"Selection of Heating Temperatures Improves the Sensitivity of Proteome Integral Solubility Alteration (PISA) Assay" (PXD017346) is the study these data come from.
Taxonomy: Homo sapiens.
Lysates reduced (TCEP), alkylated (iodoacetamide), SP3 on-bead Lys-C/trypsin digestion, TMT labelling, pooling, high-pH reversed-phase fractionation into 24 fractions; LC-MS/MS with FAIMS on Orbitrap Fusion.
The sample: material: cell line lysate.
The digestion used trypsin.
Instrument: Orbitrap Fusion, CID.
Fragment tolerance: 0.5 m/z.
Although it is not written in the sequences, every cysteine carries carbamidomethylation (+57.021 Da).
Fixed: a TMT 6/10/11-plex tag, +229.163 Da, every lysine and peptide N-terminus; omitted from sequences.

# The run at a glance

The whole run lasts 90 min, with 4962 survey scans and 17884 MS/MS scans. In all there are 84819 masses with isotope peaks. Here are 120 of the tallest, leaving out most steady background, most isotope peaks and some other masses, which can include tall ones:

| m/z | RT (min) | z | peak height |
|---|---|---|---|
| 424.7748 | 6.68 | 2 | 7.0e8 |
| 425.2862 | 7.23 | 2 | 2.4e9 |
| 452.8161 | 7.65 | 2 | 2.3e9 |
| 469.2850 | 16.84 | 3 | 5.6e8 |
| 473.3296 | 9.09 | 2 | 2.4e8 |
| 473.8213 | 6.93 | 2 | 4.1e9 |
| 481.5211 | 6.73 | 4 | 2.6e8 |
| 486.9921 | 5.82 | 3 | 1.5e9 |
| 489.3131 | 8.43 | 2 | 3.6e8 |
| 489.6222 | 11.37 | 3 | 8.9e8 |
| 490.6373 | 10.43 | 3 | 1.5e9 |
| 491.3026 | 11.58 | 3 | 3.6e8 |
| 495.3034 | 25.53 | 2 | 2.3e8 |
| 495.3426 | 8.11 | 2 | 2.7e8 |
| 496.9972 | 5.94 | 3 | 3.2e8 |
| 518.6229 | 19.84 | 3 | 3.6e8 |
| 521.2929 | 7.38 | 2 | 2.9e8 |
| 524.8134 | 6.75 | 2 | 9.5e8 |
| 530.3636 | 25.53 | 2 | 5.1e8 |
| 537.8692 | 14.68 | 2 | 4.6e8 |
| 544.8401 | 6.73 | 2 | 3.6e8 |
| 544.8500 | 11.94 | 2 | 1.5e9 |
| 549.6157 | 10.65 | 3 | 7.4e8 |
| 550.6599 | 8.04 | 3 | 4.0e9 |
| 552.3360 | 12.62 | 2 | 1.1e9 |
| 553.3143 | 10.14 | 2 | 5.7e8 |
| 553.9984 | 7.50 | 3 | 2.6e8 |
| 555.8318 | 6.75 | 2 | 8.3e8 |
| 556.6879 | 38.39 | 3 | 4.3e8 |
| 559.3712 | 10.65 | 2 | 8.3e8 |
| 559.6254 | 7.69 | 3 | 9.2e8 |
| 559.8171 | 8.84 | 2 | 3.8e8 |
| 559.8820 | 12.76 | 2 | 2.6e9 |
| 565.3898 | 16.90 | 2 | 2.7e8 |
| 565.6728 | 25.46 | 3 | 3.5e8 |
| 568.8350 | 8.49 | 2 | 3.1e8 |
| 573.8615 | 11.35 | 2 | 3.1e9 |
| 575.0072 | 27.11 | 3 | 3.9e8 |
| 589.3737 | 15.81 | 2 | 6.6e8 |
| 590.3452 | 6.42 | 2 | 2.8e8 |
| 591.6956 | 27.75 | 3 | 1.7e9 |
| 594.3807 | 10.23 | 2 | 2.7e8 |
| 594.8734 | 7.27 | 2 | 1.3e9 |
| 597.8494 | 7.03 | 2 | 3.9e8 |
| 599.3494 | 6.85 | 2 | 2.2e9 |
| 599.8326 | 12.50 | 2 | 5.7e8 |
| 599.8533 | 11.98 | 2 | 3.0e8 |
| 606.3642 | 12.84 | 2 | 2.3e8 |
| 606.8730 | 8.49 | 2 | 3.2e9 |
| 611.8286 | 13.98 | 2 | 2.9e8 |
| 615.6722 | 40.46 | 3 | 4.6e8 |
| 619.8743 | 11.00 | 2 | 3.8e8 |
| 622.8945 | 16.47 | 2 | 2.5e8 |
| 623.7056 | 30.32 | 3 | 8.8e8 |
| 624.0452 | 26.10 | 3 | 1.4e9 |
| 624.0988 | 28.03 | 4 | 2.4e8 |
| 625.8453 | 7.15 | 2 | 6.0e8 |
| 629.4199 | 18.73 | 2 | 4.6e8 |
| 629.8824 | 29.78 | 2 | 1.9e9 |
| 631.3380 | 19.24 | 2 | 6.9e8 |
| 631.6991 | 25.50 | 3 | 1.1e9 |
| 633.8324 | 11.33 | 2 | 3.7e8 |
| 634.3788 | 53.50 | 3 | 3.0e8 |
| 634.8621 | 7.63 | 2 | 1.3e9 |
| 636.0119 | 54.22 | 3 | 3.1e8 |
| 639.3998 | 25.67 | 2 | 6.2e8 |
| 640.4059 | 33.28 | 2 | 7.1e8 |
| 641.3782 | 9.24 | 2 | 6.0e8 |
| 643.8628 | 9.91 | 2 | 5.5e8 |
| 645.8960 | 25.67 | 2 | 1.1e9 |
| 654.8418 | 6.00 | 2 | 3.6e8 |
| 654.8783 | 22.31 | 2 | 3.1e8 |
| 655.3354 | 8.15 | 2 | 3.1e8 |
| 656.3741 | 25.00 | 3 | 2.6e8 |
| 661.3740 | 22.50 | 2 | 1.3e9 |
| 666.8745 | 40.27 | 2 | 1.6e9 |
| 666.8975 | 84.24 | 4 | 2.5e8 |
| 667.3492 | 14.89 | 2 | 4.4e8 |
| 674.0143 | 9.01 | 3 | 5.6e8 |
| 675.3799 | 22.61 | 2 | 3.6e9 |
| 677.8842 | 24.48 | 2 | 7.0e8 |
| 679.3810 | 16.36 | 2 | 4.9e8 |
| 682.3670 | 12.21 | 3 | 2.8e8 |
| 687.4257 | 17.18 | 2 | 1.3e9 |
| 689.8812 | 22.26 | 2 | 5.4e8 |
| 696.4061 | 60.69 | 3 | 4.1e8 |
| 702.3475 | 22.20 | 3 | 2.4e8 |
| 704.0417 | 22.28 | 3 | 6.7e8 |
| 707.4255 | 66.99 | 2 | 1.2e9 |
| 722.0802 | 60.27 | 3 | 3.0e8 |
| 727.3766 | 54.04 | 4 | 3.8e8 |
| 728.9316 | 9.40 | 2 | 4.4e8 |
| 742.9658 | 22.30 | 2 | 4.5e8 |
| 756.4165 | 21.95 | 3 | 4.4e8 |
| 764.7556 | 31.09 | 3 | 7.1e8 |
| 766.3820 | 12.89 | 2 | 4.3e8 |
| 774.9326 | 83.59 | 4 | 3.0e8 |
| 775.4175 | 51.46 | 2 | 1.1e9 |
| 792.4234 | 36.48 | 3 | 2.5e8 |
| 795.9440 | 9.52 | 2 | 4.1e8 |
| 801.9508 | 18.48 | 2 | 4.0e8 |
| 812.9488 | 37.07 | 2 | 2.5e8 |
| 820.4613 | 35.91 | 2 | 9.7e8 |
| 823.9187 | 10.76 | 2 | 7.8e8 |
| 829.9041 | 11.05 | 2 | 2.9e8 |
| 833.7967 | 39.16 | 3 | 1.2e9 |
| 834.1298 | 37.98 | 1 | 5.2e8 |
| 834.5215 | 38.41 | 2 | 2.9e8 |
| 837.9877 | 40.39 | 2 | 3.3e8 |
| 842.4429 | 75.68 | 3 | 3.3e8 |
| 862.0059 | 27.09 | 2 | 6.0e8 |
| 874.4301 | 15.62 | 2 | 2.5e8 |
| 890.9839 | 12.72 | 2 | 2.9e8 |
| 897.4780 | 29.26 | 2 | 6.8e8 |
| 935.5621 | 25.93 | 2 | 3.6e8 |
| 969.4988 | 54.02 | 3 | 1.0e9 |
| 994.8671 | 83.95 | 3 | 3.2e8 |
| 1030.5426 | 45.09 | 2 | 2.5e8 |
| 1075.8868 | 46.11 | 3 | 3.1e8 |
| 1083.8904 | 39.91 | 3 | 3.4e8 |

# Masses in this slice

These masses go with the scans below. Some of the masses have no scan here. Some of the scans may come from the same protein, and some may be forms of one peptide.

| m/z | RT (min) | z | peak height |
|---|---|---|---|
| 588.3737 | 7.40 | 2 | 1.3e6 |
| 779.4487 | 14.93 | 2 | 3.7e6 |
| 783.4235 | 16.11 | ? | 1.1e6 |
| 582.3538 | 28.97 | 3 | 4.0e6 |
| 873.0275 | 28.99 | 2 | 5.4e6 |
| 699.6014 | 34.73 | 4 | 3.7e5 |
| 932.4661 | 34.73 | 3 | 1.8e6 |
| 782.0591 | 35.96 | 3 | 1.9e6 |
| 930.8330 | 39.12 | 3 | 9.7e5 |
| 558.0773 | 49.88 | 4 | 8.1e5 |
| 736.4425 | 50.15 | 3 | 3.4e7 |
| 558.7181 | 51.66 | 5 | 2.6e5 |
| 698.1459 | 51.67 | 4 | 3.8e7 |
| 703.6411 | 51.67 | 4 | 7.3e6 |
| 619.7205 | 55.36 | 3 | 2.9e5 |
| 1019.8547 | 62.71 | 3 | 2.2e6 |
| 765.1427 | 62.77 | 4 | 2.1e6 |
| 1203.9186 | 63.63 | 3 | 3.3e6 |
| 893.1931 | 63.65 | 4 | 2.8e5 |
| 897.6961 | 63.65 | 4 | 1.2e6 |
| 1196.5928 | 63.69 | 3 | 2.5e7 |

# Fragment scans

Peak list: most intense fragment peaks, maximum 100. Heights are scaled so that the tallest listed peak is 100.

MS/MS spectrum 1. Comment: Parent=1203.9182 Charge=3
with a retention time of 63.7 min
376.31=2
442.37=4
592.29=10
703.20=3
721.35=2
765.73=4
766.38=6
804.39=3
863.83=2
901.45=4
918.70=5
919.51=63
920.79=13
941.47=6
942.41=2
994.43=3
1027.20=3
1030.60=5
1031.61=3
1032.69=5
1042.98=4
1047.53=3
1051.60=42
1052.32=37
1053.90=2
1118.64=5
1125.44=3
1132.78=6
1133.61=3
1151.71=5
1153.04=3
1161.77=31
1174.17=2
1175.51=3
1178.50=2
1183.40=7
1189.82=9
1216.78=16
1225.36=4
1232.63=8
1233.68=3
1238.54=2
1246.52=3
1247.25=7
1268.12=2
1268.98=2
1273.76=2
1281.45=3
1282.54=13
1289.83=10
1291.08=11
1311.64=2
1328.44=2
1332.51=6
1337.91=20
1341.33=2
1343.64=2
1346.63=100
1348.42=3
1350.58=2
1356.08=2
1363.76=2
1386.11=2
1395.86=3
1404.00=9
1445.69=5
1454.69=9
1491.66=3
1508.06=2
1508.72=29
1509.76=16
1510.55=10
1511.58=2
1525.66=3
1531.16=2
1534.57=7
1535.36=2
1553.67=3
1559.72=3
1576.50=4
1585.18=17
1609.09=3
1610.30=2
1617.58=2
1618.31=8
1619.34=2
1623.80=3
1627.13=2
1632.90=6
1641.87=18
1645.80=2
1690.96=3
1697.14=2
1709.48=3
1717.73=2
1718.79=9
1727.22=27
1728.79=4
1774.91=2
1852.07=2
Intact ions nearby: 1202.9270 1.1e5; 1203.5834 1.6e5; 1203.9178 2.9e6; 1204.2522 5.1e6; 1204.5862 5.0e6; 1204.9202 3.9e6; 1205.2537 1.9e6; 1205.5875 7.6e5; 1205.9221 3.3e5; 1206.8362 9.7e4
Candidate sequences:
1) VLTCTDLEQGPNFFLDFENAQPTESEK with a sodium ion in place of a proton (+21.982 Da); the site is not settled, probability 90%
Fragment matches:
  919.51 y6 or b6
  1051.60 b16++
  1508.72 y11
  1585.18 y25++
  1216.78 y19-NH3++
  1282.54 b20++
  1289.83 y20++
  592.29 y3
  1189.82 b18++
  1404.00 y22++
  1232.63 y9
  1132.78 y17++
  1032.69 b7
  1118.64 y8
  1030.60 y7-NH3
  442.37 b2
  1047.53 y7
  1027.20 y15++
  1233.68 y9 isotope
  1031.61 y7-NH3 isotope
  721.35 y4
  376.31 y1
  1645.80 y12
  1343.64 y10-H2O

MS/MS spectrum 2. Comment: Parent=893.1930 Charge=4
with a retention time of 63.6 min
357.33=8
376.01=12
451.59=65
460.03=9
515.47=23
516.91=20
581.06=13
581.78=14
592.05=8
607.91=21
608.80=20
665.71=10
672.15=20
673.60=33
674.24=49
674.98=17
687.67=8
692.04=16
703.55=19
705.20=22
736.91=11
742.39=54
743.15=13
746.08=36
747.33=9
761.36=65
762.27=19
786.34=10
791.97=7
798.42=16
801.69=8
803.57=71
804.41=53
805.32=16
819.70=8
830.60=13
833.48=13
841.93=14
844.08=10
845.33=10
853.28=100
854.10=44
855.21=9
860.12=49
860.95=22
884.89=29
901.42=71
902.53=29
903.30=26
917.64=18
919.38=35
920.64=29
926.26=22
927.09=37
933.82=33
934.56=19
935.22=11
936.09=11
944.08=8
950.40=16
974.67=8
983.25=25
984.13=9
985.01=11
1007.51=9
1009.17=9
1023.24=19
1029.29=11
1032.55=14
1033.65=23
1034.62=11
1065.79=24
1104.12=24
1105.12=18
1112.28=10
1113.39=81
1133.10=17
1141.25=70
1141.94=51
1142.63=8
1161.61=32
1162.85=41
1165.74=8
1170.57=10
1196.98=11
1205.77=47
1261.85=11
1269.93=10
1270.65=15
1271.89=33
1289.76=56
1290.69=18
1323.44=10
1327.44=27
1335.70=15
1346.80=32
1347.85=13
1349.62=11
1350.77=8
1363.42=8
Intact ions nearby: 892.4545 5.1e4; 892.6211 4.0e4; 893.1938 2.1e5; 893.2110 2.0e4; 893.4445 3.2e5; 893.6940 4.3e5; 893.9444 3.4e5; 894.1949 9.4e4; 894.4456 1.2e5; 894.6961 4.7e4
Candidate sequences: no confident match

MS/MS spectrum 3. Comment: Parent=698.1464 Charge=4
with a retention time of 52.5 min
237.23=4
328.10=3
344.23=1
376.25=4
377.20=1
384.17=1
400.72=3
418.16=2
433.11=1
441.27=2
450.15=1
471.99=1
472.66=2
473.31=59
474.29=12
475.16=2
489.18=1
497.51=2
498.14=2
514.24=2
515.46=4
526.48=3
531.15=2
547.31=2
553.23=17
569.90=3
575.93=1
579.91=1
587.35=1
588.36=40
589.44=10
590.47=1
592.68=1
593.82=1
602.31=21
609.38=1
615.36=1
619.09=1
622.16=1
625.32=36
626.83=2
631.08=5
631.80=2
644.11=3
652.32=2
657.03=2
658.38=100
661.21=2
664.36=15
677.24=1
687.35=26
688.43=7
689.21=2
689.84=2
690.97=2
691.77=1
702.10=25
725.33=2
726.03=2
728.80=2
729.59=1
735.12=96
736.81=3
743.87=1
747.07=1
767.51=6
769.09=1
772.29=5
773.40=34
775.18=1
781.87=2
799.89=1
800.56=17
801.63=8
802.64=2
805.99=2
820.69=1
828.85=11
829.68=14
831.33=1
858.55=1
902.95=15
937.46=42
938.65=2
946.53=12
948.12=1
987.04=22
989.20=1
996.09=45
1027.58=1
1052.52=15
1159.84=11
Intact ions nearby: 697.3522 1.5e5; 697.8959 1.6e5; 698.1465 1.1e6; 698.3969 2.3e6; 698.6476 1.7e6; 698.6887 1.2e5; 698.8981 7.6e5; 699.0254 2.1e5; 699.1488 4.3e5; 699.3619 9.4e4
Candidate sequences:
1) TTHVVNLGSNQYLFSVIVDPK, probability 99%
Fragment matches:
  473.31 y2
  937.46 b15-H2O++ or b15-NH3++
  588.36 y3
  687.35 y4
  800.56 y5
  1052.52 b17++ or y17-H2O++
  902.95 b14++
  474.29 y2 isotope
  828.85 b13++
  589.44 y3 isotope
  801.63 y5 isotope
  688.43 y4 isotope
  767.51 b5
  772.29 b12++
  376.25 y1
  237.23 y2++
  526.48 b8++
  400.72 y5++
  569.90 b9++
  690.97 b11++
  377.20 y1 isotope

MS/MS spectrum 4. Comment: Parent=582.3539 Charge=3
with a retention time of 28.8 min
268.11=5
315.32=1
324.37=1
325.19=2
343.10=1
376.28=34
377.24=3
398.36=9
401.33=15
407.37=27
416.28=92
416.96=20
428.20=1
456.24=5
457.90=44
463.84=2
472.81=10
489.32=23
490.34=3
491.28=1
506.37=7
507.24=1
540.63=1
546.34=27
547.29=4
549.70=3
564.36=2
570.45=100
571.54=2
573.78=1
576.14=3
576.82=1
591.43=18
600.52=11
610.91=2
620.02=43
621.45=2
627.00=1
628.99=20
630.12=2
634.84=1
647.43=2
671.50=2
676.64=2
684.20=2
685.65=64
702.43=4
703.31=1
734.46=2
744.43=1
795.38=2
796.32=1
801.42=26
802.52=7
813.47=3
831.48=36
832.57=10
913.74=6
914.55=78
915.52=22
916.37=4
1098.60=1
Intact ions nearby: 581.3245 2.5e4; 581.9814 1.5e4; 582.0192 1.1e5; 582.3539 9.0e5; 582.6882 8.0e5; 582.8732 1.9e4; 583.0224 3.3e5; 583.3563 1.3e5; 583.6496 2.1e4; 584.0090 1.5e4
Candidate sequences:
1) EETLVIPSTGIK, probability 99%
Fragment matches:
  416.28 y6++
  914.55 b6
  685.65 b11++
  457.90 b6++
  620.02 b10-H2O++
  831.48 y6
  376.28 y1
  546.34 y3
  407.37 y6-H2O++
  801.42 b5
  489.32 y2
  915.52 b6 isotope
  628.99 b10++
  591.43 b9-H2O++
  401.33 b5++
  600.52 b9++
  832.57 y6 isotope
  472.81 y7++
  802.52 b5 isotope
  506.37 b7++
  547.29 y3 isotope
  702.43 b4
  813.47 y6-H2O
  490.34 y2 isotope
  377.24 y1 isotope
  549.70 b8++
  647.43 y4
  734.46 y5
  1098.60 b8
  703.31 b4 isotope

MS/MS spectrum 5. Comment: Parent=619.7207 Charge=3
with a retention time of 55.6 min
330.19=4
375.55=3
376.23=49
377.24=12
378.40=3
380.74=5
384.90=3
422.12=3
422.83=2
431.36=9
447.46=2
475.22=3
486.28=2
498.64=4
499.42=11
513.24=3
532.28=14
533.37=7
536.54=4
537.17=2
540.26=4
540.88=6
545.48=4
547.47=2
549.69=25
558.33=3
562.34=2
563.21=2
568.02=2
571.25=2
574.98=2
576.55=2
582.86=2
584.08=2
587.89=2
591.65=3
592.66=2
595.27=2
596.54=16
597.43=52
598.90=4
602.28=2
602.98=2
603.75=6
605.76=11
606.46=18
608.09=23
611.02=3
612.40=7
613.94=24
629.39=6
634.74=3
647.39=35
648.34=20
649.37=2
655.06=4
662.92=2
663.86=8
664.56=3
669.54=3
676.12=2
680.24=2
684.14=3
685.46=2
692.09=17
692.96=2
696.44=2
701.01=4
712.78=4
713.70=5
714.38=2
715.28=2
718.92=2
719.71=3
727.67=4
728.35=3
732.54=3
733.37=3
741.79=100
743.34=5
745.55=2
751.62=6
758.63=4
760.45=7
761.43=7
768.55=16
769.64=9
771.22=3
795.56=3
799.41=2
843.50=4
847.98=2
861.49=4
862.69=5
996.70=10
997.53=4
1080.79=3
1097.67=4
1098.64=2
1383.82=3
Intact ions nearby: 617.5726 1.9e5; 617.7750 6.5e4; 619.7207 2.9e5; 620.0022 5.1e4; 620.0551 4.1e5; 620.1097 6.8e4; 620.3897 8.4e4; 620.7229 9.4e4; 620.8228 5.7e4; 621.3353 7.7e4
Candidate sequences:
1) LGLVGVN(+0.98)LTLDGVK, probability 95%
Fragment matches:
  741.79 b13++
  376.23 y1
  647.39 y4
  549.69 b9++
  613.94 p-H2O+++
  648.34 y4 isotope
  692.09 b12++
  768.55 b6
  532.28 y3
  377.24 y1 isotope
  605.76 b10++
  996.70 b8
  431.36 y6++
  769.64 b6 isotope
  760.45 y5
  612.40 b4
  629.39 y4-H2O
  997.53 b8 isotope
  545.48 y8++
  861.49 y6
  1097.67 b9
  843.50 y6-H2O
  513.24 b3
  669.54 b5
  1098.64 b9 isotope

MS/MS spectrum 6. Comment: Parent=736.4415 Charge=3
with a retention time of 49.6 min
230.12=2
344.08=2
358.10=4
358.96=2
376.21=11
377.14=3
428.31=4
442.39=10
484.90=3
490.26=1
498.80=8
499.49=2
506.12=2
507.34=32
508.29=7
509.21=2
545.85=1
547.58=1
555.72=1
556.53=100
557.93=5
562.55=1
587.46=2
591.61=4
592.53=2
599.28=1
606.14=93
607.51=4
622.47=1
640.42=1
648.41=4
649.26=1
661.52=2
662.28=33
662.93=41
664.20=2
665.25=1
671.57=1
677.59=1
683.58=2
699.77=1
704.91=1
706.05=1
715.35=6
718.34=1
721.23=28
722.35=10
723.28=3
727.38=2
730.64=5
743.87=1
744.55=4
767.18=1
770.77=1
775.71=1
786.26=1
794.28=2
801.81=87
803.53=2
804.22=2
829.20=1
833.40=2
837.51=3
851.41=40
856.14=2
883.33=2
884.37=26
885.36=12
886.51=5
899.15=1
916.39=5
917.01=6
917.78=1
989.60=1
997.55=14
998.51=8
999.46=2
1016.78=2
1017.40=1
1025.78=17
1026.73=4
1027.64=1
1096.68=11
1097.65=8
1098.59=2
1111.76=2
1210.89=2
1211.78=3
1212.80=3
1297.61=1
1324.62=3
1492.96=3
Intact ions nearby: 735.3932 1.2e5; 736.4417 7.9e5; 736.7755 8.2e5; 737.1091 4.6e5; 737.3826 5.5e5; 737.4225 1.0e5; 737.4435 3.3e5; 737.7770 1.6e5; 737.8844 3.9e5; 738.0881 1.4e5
Candidate sequences:
1) KQPALDVLYDVMK, probability 99%
Fragment matches:
  556.53 b6++
  801.81 b10++
  662.93 y9++
  851.41 b11++
  662.28 b8++
  507.34 y2
  721.23 y4
  884.37 y5
  997.55 y6
  885.36 y5 isotope
  376.21 y1
  1096.68 y7
  722.35 y4 isotope
  442.39 b4++
  998.51 y6 isotope
  1097.65 y7 isotope
  498.80 b5++
  508.29 y2 isotope
  715.35 b2
  730.64 p-H2O+++
  916.39 b12++
  377.14 y1 isotope
  1324.62 y9
  587.46 b1
  1111.76 b6

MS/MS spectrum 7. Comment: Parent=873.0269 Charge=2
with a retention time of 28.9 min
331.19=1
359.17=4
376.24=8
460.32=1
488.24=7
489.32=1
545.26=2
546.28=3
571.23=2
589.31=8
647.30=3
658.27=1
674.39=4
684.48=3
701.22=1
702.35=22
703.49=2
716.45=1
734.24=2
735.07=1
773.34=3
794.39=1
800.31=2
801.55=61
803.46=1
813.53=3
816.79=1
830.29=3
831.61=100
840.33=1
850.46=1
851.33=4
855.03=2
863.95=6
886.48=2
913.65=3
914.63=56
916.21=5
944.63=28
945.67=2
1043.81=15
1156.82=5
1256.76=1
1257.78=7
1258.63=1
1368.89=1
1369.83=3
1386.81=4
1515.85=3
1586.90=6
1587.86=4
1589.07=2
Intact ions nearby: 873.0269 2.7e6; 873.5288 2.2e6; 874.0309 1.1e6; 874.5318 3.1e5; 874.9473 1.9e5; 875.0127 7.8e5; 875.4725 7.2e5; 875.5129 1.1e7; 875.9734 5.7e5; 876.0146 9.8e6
Same neutral mass as scan 4, at another charge and at about the same time. The peaks in common include scan 4's b4, b5, b6, y1, y3, y4 and y6.
Candidate sequences:
1) EETLVIPSTGIK, probability 99%
Fragment matches:
  831.61 y6
  801.55 b5
  914.63 b6
  944.63 y7
  702.35 b4
  1043.81 y8
  376.24 y1
  589.31 b3
  488.24 b2
  1257.78 y10
  863.95 p-H2O++
  1156.82 y9
  1386.81 y11
  674.39 a4
  359.17 b1
  546.28 y3
  647.30 y4
  813.53 y6-H2O
  773.34 a5
  684.48 b4-H2O
  886.48 a6
  945.67 y7 isotope
  703.49 b4 isotope
  1258.63 y10 isotope
  331.19 a1

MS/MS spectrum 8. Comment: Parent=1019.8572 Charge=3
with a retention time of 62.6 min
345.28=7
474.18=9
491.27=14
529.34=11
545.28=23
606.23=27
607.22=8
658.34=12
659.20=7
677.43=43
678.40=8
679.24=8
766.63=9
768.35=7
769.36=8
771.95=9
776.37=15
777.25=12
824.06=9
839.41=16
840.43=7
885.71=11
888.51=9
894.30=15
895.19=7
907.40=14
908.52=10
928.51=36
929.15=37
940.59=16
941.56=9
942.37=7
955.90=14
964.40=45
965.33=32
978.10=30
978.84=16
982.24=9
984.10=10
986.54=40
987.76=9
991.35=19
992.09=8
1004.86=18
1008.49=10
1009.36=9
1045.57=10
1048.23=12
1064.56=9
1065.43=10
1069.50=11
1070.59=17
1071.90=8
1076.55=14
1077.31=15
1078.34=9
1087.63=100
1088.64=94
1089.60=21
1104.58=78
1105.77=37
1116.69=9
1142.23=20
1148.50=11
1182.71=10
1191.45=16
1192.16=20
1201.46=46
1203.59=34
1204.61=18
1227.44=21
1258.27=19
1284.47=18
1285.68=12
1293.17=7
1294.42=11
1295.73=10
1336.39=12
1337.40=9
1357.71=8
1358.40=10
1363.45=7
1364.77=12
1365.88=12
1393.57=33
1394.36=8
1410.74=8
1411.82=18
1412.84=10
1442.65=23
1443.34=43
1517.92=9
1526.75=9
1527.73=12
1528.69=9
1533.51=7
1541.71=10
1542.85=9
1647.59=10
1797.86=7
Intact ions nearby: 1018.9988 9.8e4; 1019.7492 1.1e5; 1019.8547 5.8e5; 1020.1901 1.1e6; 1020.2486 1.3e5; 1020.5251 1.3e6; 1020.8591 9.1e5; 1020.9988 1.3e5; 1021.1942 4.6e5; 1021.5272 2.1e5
Candidate sequences:
1) WLPAAATFPVQDPASGAALGMVADCGVR, probability 99%
Fragment matches:
  1087.63 b8
  964.40 y9
  677.43 y6
  928.51 y19-H2O++
  965.33 y9 isotope
  606.23 y5
  991.35 b18++
  1284.47 b24++
  1411.82 b11
  940.59 b7
  1191.45 b22++
  839.41 b6
  1077.31 y10
  776.37 y7
  907.40 y8
  491.27 y4
  1076.55 b20++
  1148.50 y11
  1069.50 b8-H2O
  529.34 b2
  908.52 y8 isotope
  1412.84 b11 isotope
  824.06 y17++
  982.24 b18-H2O++
  941.56 b7 isotope
  474.18 y4-NH3
  1526.75 b12
  1078.34 y10 isotope
  766.63 y16++
  678.40 y6 isotope
  607.22 y5 isotope
  840.43 b6 isotope
  768.35 b5
  1363.45 y14

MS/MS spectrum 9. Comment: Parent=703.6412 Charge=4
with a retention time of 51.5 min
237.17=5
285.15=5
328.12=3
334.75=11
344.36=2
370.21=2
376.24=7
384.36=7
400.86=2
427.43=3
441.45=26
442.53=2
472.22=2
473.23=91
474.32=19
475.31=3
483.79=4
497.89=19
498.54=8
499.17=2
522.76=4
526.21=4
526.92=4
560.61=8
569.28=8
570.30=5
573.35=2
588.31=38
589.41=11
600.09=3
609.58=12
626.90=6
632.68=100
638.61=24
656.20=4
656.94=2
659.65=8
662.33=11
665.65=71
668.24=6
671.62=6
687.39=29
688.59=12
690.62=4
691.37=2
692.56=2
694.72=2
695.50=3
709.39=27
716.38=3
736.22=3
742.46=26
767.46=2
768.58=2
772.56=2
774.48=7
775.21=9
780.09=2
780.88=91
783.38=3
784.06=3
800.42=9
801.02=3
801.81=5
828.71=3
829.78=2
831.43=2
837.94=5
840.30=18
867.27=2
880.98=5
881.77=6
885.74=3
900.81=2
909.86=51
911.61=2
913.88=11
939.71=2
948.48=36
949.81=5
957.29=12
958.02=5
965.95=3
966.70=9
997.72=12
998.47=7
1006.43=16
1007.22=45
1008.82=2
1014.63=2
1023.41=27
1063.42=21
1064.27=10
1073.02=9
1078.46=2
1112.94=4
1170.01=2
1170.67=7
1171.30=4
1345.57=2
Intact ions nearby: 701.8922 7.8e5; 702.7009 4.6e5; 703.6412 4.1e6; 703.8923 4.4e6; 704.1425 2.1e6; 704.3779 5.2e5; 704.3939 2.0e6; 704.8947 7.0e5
Candidate sequences: unidentified

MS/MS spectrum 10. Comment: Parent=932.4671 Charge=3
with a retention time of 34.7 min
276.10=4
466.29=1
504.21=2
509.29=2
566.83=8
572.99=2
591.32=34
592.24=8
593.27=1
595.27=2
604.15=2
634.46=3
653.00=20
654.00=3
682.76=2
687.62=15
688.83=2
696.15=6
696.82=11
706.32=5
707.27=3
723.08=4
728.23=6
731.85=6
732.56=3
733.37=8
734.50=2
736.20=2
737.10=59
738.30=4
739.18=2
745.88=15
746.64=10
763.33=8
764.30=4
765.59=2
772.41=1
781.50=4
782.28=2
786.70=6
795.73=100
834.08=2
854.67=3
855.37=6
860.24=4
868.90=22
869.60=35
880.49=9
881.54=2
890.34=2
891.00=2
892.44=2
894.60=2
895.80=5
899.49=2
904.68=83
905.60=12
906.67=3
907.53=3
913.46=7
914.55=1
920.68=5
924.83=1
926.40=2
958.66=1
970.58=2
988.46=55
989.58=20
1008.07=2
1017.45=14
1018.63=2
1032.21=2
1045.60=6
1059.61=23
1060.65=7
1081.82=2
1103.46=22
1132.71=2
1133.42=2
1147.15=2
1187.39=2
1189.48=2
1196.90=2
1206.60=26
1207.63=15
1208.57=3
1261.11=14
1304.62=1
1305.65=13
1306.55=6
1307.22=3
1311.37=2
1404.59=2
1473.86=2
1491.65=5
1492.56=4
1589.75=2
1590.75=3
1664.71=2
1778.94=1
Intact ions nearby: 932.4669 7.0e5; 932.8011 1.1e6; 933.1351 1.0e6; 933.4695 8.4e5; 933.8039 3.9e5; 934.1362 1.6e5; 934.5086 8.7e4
Candidate sequences:
1) QYLVFHDGDSVVFAGPAGN(+0.98)SVETR, probability 98%
Fragment matches:
  795.73 b12++
  904.68 b14++
  988.46 y10
  591.32 y5
  1206.60 y12
  1059.61 y11
  868.90 b13++
  1103.46 b19++
  653.00 b9++
  745.88 b11++
  1207.63 y12 isotope
  1017.45 b6 or b17++
  1261.11 b22++
  1305.65 y13
  696.82 b10++
  880.49 b5
  566.83 b7++
  592.24 y5 isotope
  733.37 b4
  763.33 y7
  913.46 y9-H2O
  1060.65 y11 isotope
  1306.55 y13 isotope
  1045.60 b18++
  706.32 y6
  1491.65 y15
  276.10 y2
  764.30 y7 isotope
  1492.56 y15 isotope
  634.46 b3
  707.27 y6 isotope
  1132.71 b7
  881.54 b5 isotope
  1008.07 b17-H2O++
  1311.37 b23++
  1032.21 y20++
  509.29 b6++
  734.50 b4 isotope
  914.55 y9-H2O isotope
  1304.62 b9

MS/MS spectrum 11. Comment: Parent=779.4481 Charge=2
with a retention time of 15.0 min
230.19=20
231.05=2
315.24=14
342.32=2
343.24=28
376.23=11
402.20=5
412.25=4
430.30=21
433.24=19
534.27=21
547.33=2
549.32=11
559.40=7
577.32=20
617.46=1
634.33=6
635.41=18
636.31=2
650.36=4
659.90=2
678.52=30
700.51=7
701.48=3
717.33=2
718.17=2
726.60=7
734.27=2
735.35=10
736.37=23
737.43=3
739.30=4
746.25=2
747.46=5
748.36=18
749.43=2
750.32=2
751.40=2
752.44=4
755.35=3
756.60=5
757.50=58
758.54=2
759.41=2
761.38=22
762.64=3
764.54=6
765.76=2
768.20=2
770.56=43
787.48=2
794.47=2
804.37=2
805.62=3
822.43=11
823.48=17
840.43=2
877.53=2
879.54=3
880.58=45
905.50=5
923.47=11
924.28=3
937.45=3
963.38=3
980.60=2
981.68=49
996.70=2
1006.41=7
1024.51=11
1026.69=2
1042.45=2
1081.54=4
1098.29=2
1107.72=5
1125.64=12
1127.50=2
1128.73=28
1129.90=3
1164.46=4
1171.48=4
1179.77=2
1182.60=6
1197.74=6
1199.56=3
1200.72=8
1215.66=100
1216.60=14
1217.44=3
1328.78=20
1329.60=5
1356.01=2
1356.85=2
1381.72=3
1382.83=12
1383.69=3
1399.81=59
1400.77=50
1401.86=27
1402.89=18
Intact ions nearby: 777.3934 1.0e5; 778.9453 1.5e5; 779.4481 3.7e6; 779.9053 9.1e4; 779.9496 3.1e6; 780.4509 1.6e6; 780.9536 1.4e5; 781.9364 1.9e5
Candidate sequences:
1) ISFTGSTTTGK, probability 99%
Fragment matches:
  1215.66 y10
  981.68 y8
  880.58 y7
  770.56 p-H2O++
  678.52 b4
  1128.73 y9
  343.24 b1
  736.37 y5
  534.27 y3
  430.30 b2
  577.32 b3
  433.24 y2
  635.41 y4
  823.48 y6
  1216.60 y10 isotope
  315.24 a1
  1125.64 b9
  376.23 y1
  822.43 b6
  549.32 a3
  1024.51 b8
  923.47 b7
  735.35 b5
  559.40 b3-H2O
  1006.41 b8-H2O
  1182.60 b10
  1197.74 y10-H2O
  905.50 b7-H2O
  402.20 a2
  1107.72 b9-H2O
  650.36 a4
  1129.90 y9 isotope
  924.28 b7 isotope
  737.43 y5 isotope
  636.31 y4 isotope
  804.37 b6-H2O

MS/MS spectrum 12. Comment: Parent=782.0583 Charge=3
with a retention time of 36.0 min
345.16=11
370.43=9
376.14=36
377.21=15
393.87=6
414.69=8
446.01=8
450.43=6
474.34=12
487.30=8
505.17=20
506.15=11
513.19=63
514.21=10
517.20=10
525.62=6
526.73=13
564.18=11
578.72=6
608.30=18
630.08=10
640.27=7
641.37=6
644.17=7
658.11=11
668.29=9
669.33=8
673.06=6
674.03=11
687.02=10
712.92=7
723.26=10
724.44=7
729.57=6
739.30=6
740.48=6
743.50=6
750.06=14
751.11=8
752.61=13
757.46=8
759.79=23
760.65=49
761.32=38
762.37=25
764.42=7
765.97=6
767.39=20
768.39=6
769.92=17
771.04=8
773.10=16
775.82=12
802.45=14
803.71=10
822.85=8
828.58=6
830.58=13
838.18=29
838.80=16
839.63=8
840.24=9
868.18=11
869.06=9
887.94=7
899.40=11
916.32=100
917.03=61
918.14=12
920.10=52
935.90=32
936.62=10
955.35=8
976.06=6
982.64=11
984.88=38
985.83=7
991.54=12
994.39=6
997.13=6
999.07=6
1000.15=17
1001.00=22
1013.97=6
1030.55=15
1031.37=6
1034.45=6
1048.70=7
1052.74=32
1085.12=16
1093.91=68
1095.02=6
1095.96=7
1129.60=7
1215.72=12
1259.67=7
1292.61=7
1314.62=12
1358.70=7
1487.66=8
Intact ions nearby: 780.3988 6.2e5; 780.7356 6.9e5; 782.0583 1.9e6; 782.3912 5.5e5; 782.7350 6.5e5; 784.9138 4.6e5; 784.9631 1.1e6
Candidate sequences:
1) DEPSVAAMVYPFTGDHK plus a sodium ion in place of a proton (+21.982 Da), site not determined, probability 90%
Fragment matches:
  916.32 b15++
  513.19 y2
  984.88 b16++
  376.14 y1
  935.90 y15++
  1052.74 y7
  608.30 y8++
  1030.55 b8
  750.06 y11-H2O++
  526.73 y7++
  474.34 b2
  1314.62 y9
  1215.72 y8
  899.40 b7
  658.11 y9++ or b4
  345.16 b1
  723.26 y10++
  514.21 y2 isotope
  757.46 b5
  955.35 y6
  640.27 b4-H2O
  1129.60 b9
  1292.61 b10
  1031.37 b8 isotope
  1034.45 y7-H2O
  828.58 b6
  739.30 b5-H2O

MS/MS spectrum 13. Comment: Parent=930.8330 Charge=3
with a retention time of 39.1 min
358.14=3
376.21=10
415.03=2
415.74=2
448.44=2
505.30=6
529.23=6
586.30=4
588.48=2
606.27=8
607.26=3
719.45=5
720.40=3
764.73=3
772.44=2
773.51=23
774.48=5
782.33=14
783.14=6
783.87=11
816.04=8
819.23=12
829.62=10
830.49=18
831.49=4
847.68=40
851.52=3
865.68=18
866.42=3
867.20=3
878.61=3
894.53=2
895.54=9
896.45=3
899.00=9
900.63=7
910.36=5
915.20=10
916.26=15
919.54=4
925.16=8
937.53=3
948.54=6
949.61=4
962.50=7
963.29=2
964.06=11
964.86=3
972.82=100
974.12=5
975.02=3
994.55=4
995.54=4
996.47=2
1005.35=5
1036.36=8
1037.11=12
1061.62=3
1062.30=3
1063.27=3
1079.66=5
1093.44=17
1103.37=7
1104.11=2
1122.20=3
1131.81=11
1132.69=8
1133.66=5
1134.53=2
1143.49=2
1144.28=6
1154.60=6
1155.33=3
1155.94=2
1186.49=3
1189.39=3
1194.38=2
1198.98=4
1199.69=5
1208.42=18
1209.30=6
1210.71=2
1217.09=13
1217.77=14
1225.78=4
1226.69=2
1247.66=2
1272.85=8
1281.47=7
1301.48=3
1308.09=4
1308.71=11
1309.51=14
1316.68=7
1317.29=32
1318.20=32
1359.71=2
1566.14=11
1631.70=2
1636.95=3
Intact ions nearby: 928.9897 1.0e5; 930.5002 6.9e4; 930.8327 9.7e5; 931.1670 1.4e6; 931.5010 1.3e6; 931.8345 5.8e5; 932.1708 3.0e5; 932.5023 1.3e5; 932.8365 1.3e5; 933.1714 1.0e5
Candidate sequences: unknown

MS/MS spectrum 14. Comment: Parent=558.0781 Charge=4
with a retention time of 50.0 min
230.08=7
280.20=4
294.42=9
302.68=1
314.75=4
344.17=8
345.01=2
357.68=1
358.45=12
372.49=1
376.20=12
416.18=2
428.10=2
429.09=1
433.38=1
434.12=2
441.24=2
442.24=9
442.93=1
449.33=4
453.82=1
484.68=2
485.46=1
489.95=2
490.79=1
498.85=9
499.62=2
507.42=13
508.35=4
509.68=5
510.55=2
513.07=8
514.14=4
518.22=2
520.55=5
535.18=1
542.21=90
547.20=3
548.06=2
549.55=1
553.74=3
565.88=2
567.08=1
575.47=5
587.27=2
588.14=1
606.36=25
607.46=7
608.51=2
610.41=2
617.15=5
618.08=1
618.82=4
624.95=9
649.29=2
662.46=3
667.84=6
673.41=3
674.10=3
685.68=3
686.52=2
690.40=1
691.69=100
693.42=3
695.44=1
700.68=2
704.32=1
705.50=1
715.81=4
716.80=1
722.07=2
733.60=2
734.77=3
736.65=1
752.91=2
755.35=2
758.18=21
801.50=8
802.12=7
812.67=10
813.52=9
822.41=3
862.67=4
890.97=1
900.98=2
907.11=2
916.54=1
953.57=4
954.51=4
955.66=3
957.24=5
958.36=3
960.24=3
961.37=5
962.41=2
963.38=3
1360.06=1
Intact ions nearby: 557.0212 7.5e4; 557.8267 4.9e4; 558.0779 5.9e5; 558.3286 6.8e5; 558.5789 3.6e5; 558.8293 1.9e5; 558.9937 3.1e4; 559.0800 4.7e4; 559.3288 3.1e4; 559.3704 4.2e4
Candidate sequences: unassigned

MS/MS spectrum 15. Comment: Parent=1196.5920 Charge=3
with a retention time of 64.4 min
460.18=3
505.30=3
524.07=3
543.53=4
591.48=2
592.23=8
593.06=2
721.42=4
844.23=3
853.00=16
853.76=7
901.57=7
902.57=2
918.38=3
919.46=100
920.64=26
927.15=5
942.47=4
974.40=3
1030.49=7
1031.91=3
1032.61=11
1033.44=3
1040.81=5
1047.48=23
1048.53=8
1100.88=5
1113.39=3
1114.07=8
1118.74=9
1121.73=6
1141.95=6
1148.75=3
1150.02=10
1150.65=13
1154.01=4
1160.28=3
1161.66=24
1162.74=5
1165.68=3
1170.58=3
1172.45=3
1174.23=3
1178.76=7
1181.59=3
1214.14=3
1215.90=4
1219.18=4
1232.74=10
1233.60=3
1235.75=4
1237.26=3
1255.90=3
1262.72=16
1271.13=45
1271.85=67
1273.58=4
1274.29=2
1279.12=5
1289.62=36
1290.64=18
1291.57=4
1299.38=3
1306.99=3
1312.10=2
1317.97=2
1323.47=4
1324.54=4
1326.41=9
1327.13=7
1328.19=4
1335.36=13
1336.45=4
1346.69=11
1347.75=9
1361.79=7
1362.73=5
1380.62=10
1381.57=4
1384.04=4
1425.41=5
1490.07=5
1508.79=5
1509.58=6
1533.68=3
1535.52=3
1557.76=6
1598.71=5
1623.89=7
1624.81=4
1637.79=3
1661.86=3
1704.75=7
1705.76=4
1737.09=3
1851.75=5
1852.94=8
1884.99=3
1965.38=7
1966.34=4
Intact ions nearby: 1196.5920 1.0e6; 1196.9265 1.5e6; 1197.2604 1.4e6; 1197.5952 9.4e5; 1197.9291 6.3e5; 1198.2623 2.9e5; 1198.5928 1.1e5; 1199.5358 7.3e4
Relative to scan 1, this peptide measures about 21.98 Da lighter. Recurring here: that scan's b7, y3, y4, y7, y8, y9 and y11. Moved by the same mass, divided by the ion's charge: scan 1's b18++ to 1178.76, b20++ to 1271.13, y12 to 1623.89, y17++ to 1121.73.
Candidate sequences:
1) VLTCTDLEQGPNFFLDFENAQPTESEK, probability 99%
Fragment matches:
  919.46 y6 or b6
  1271.13 b20++
  1289.62 b9
  1161.66 b8
  1047.48 y7
  1290.64 b9 isotope
  853.00 b13++
  1335.36 y21++ or b21++
  1346.69 b10
  1032.61 b7
  1232.74 y9
  1150.02 y18++
  1326.41 b21-H2O++ or y21-H2O++
  1347.75 b10 isotope
  1118.74 y8
  592.23 y3
  1048.53 y7 isotope
  1114.07 b17++
  1623.89 y12
  1361.79 y10
  1704.75 b13
  1178.76 b18++
  1030.49 y7-NH3
  1121.73 y17++
  1557.76 b12
  1162.74 b8 isotope
  1362.73 y10 isotope
  1508.79 y11
  1235.75 b19++
  1705.76 b13 isotope
  1624.81 y12 isotope
  543.53 b3
  942.47 y14++
  721.42 y4
  505.30 y2
  1233.60 y9 isotope
  1033.44 b7 isotope
  1214.14 y19++
  593.06 y3 isotope

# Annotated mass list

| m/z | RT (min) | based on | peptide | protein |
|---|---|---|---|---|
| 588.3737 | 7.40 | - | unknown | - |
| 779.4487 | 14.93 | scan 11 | ISFTGSTTTGK | ALDH5A1 |
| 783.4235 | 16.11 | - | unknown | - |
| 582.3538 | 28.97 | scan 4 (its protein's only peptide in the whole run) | EETLVIPSTGIK | LTV1 (rests on one peptide) |
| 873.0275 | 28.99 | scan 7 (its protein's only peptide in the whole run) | EETLVIPSTGIK | LTV1 (rests on one peptide) |
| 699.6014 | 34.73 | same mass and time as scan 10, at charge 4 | QYLVFHDGDSVVFAGPAGN(+0.98)SVETR | APEH |
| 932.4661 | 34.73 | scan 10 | QYLVFHDGDSVVFAGPAGN(+0.98)SVETR | APEH |
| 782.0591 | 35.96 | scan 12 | DEPSVAAMVYPFTGDHK and a sodium ion in place of a proton (+21.982 Da), position not fixed by the fragments | ACLY |
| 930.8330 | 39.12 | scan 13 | unknown | - |
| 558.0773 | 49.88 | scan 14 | unknown | - |
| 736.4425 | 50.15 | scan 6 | KQPALDVLYDVMK | EIF3A |
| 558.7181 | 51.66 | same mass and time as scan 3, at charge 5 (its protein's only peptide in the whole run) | TTHVVNLGSNQYLFSVIVDPK | NUDCD1 (rests on one peptide) |
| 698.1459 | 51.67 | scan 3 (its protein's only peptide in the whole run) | TTHVVNLGSNQYLFSVIVDPK | NUDCD1 (rests on one peptide) |
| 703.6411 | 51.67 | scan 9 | unknown | - |
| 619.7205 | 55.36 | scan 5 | LGLVGVN(+0.98)LTLDGVK | ACLY |
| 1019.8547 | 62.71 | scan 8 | WLPAAATFPVQDPASGAALGMVADCGVR | ALDH5A1 |
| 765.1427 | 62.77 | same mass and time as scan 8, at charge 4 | WLPAAATFPVQDPASGAALGMVADCGVR | ALDH5A1 |
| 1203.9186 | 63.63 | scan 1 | VLTCTDLEQGPNFFLDFENAQPTESEK with a sodium ion in place of a proton (+21.982 Da); the site is not settled | CYRIB |
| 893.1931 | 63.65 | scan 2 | unknown | - |
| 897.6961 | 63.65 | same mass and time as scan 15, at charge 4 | VLTCTDLEQGPNFFLDFENAQPTESEK | CYRIB |
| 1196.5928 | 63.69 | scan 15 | VLTCTDLEQGPNFFLDFENAQPTESEK | CYRIB |

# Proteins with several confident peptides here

- Scans 5 and 12: 2 peptides of ATP-citrate synthase (ACLY, P53396). These scans cover residues 69-82 and 522-538 of its 1101 residues.
- Scans 8 and 11: 2 peptides of Succinate-semialdehyde dehydrogenase, mitochondrial (ALDH5A1, P51649). These scans cover residues 69-96 and 280-290 of its 535 residues.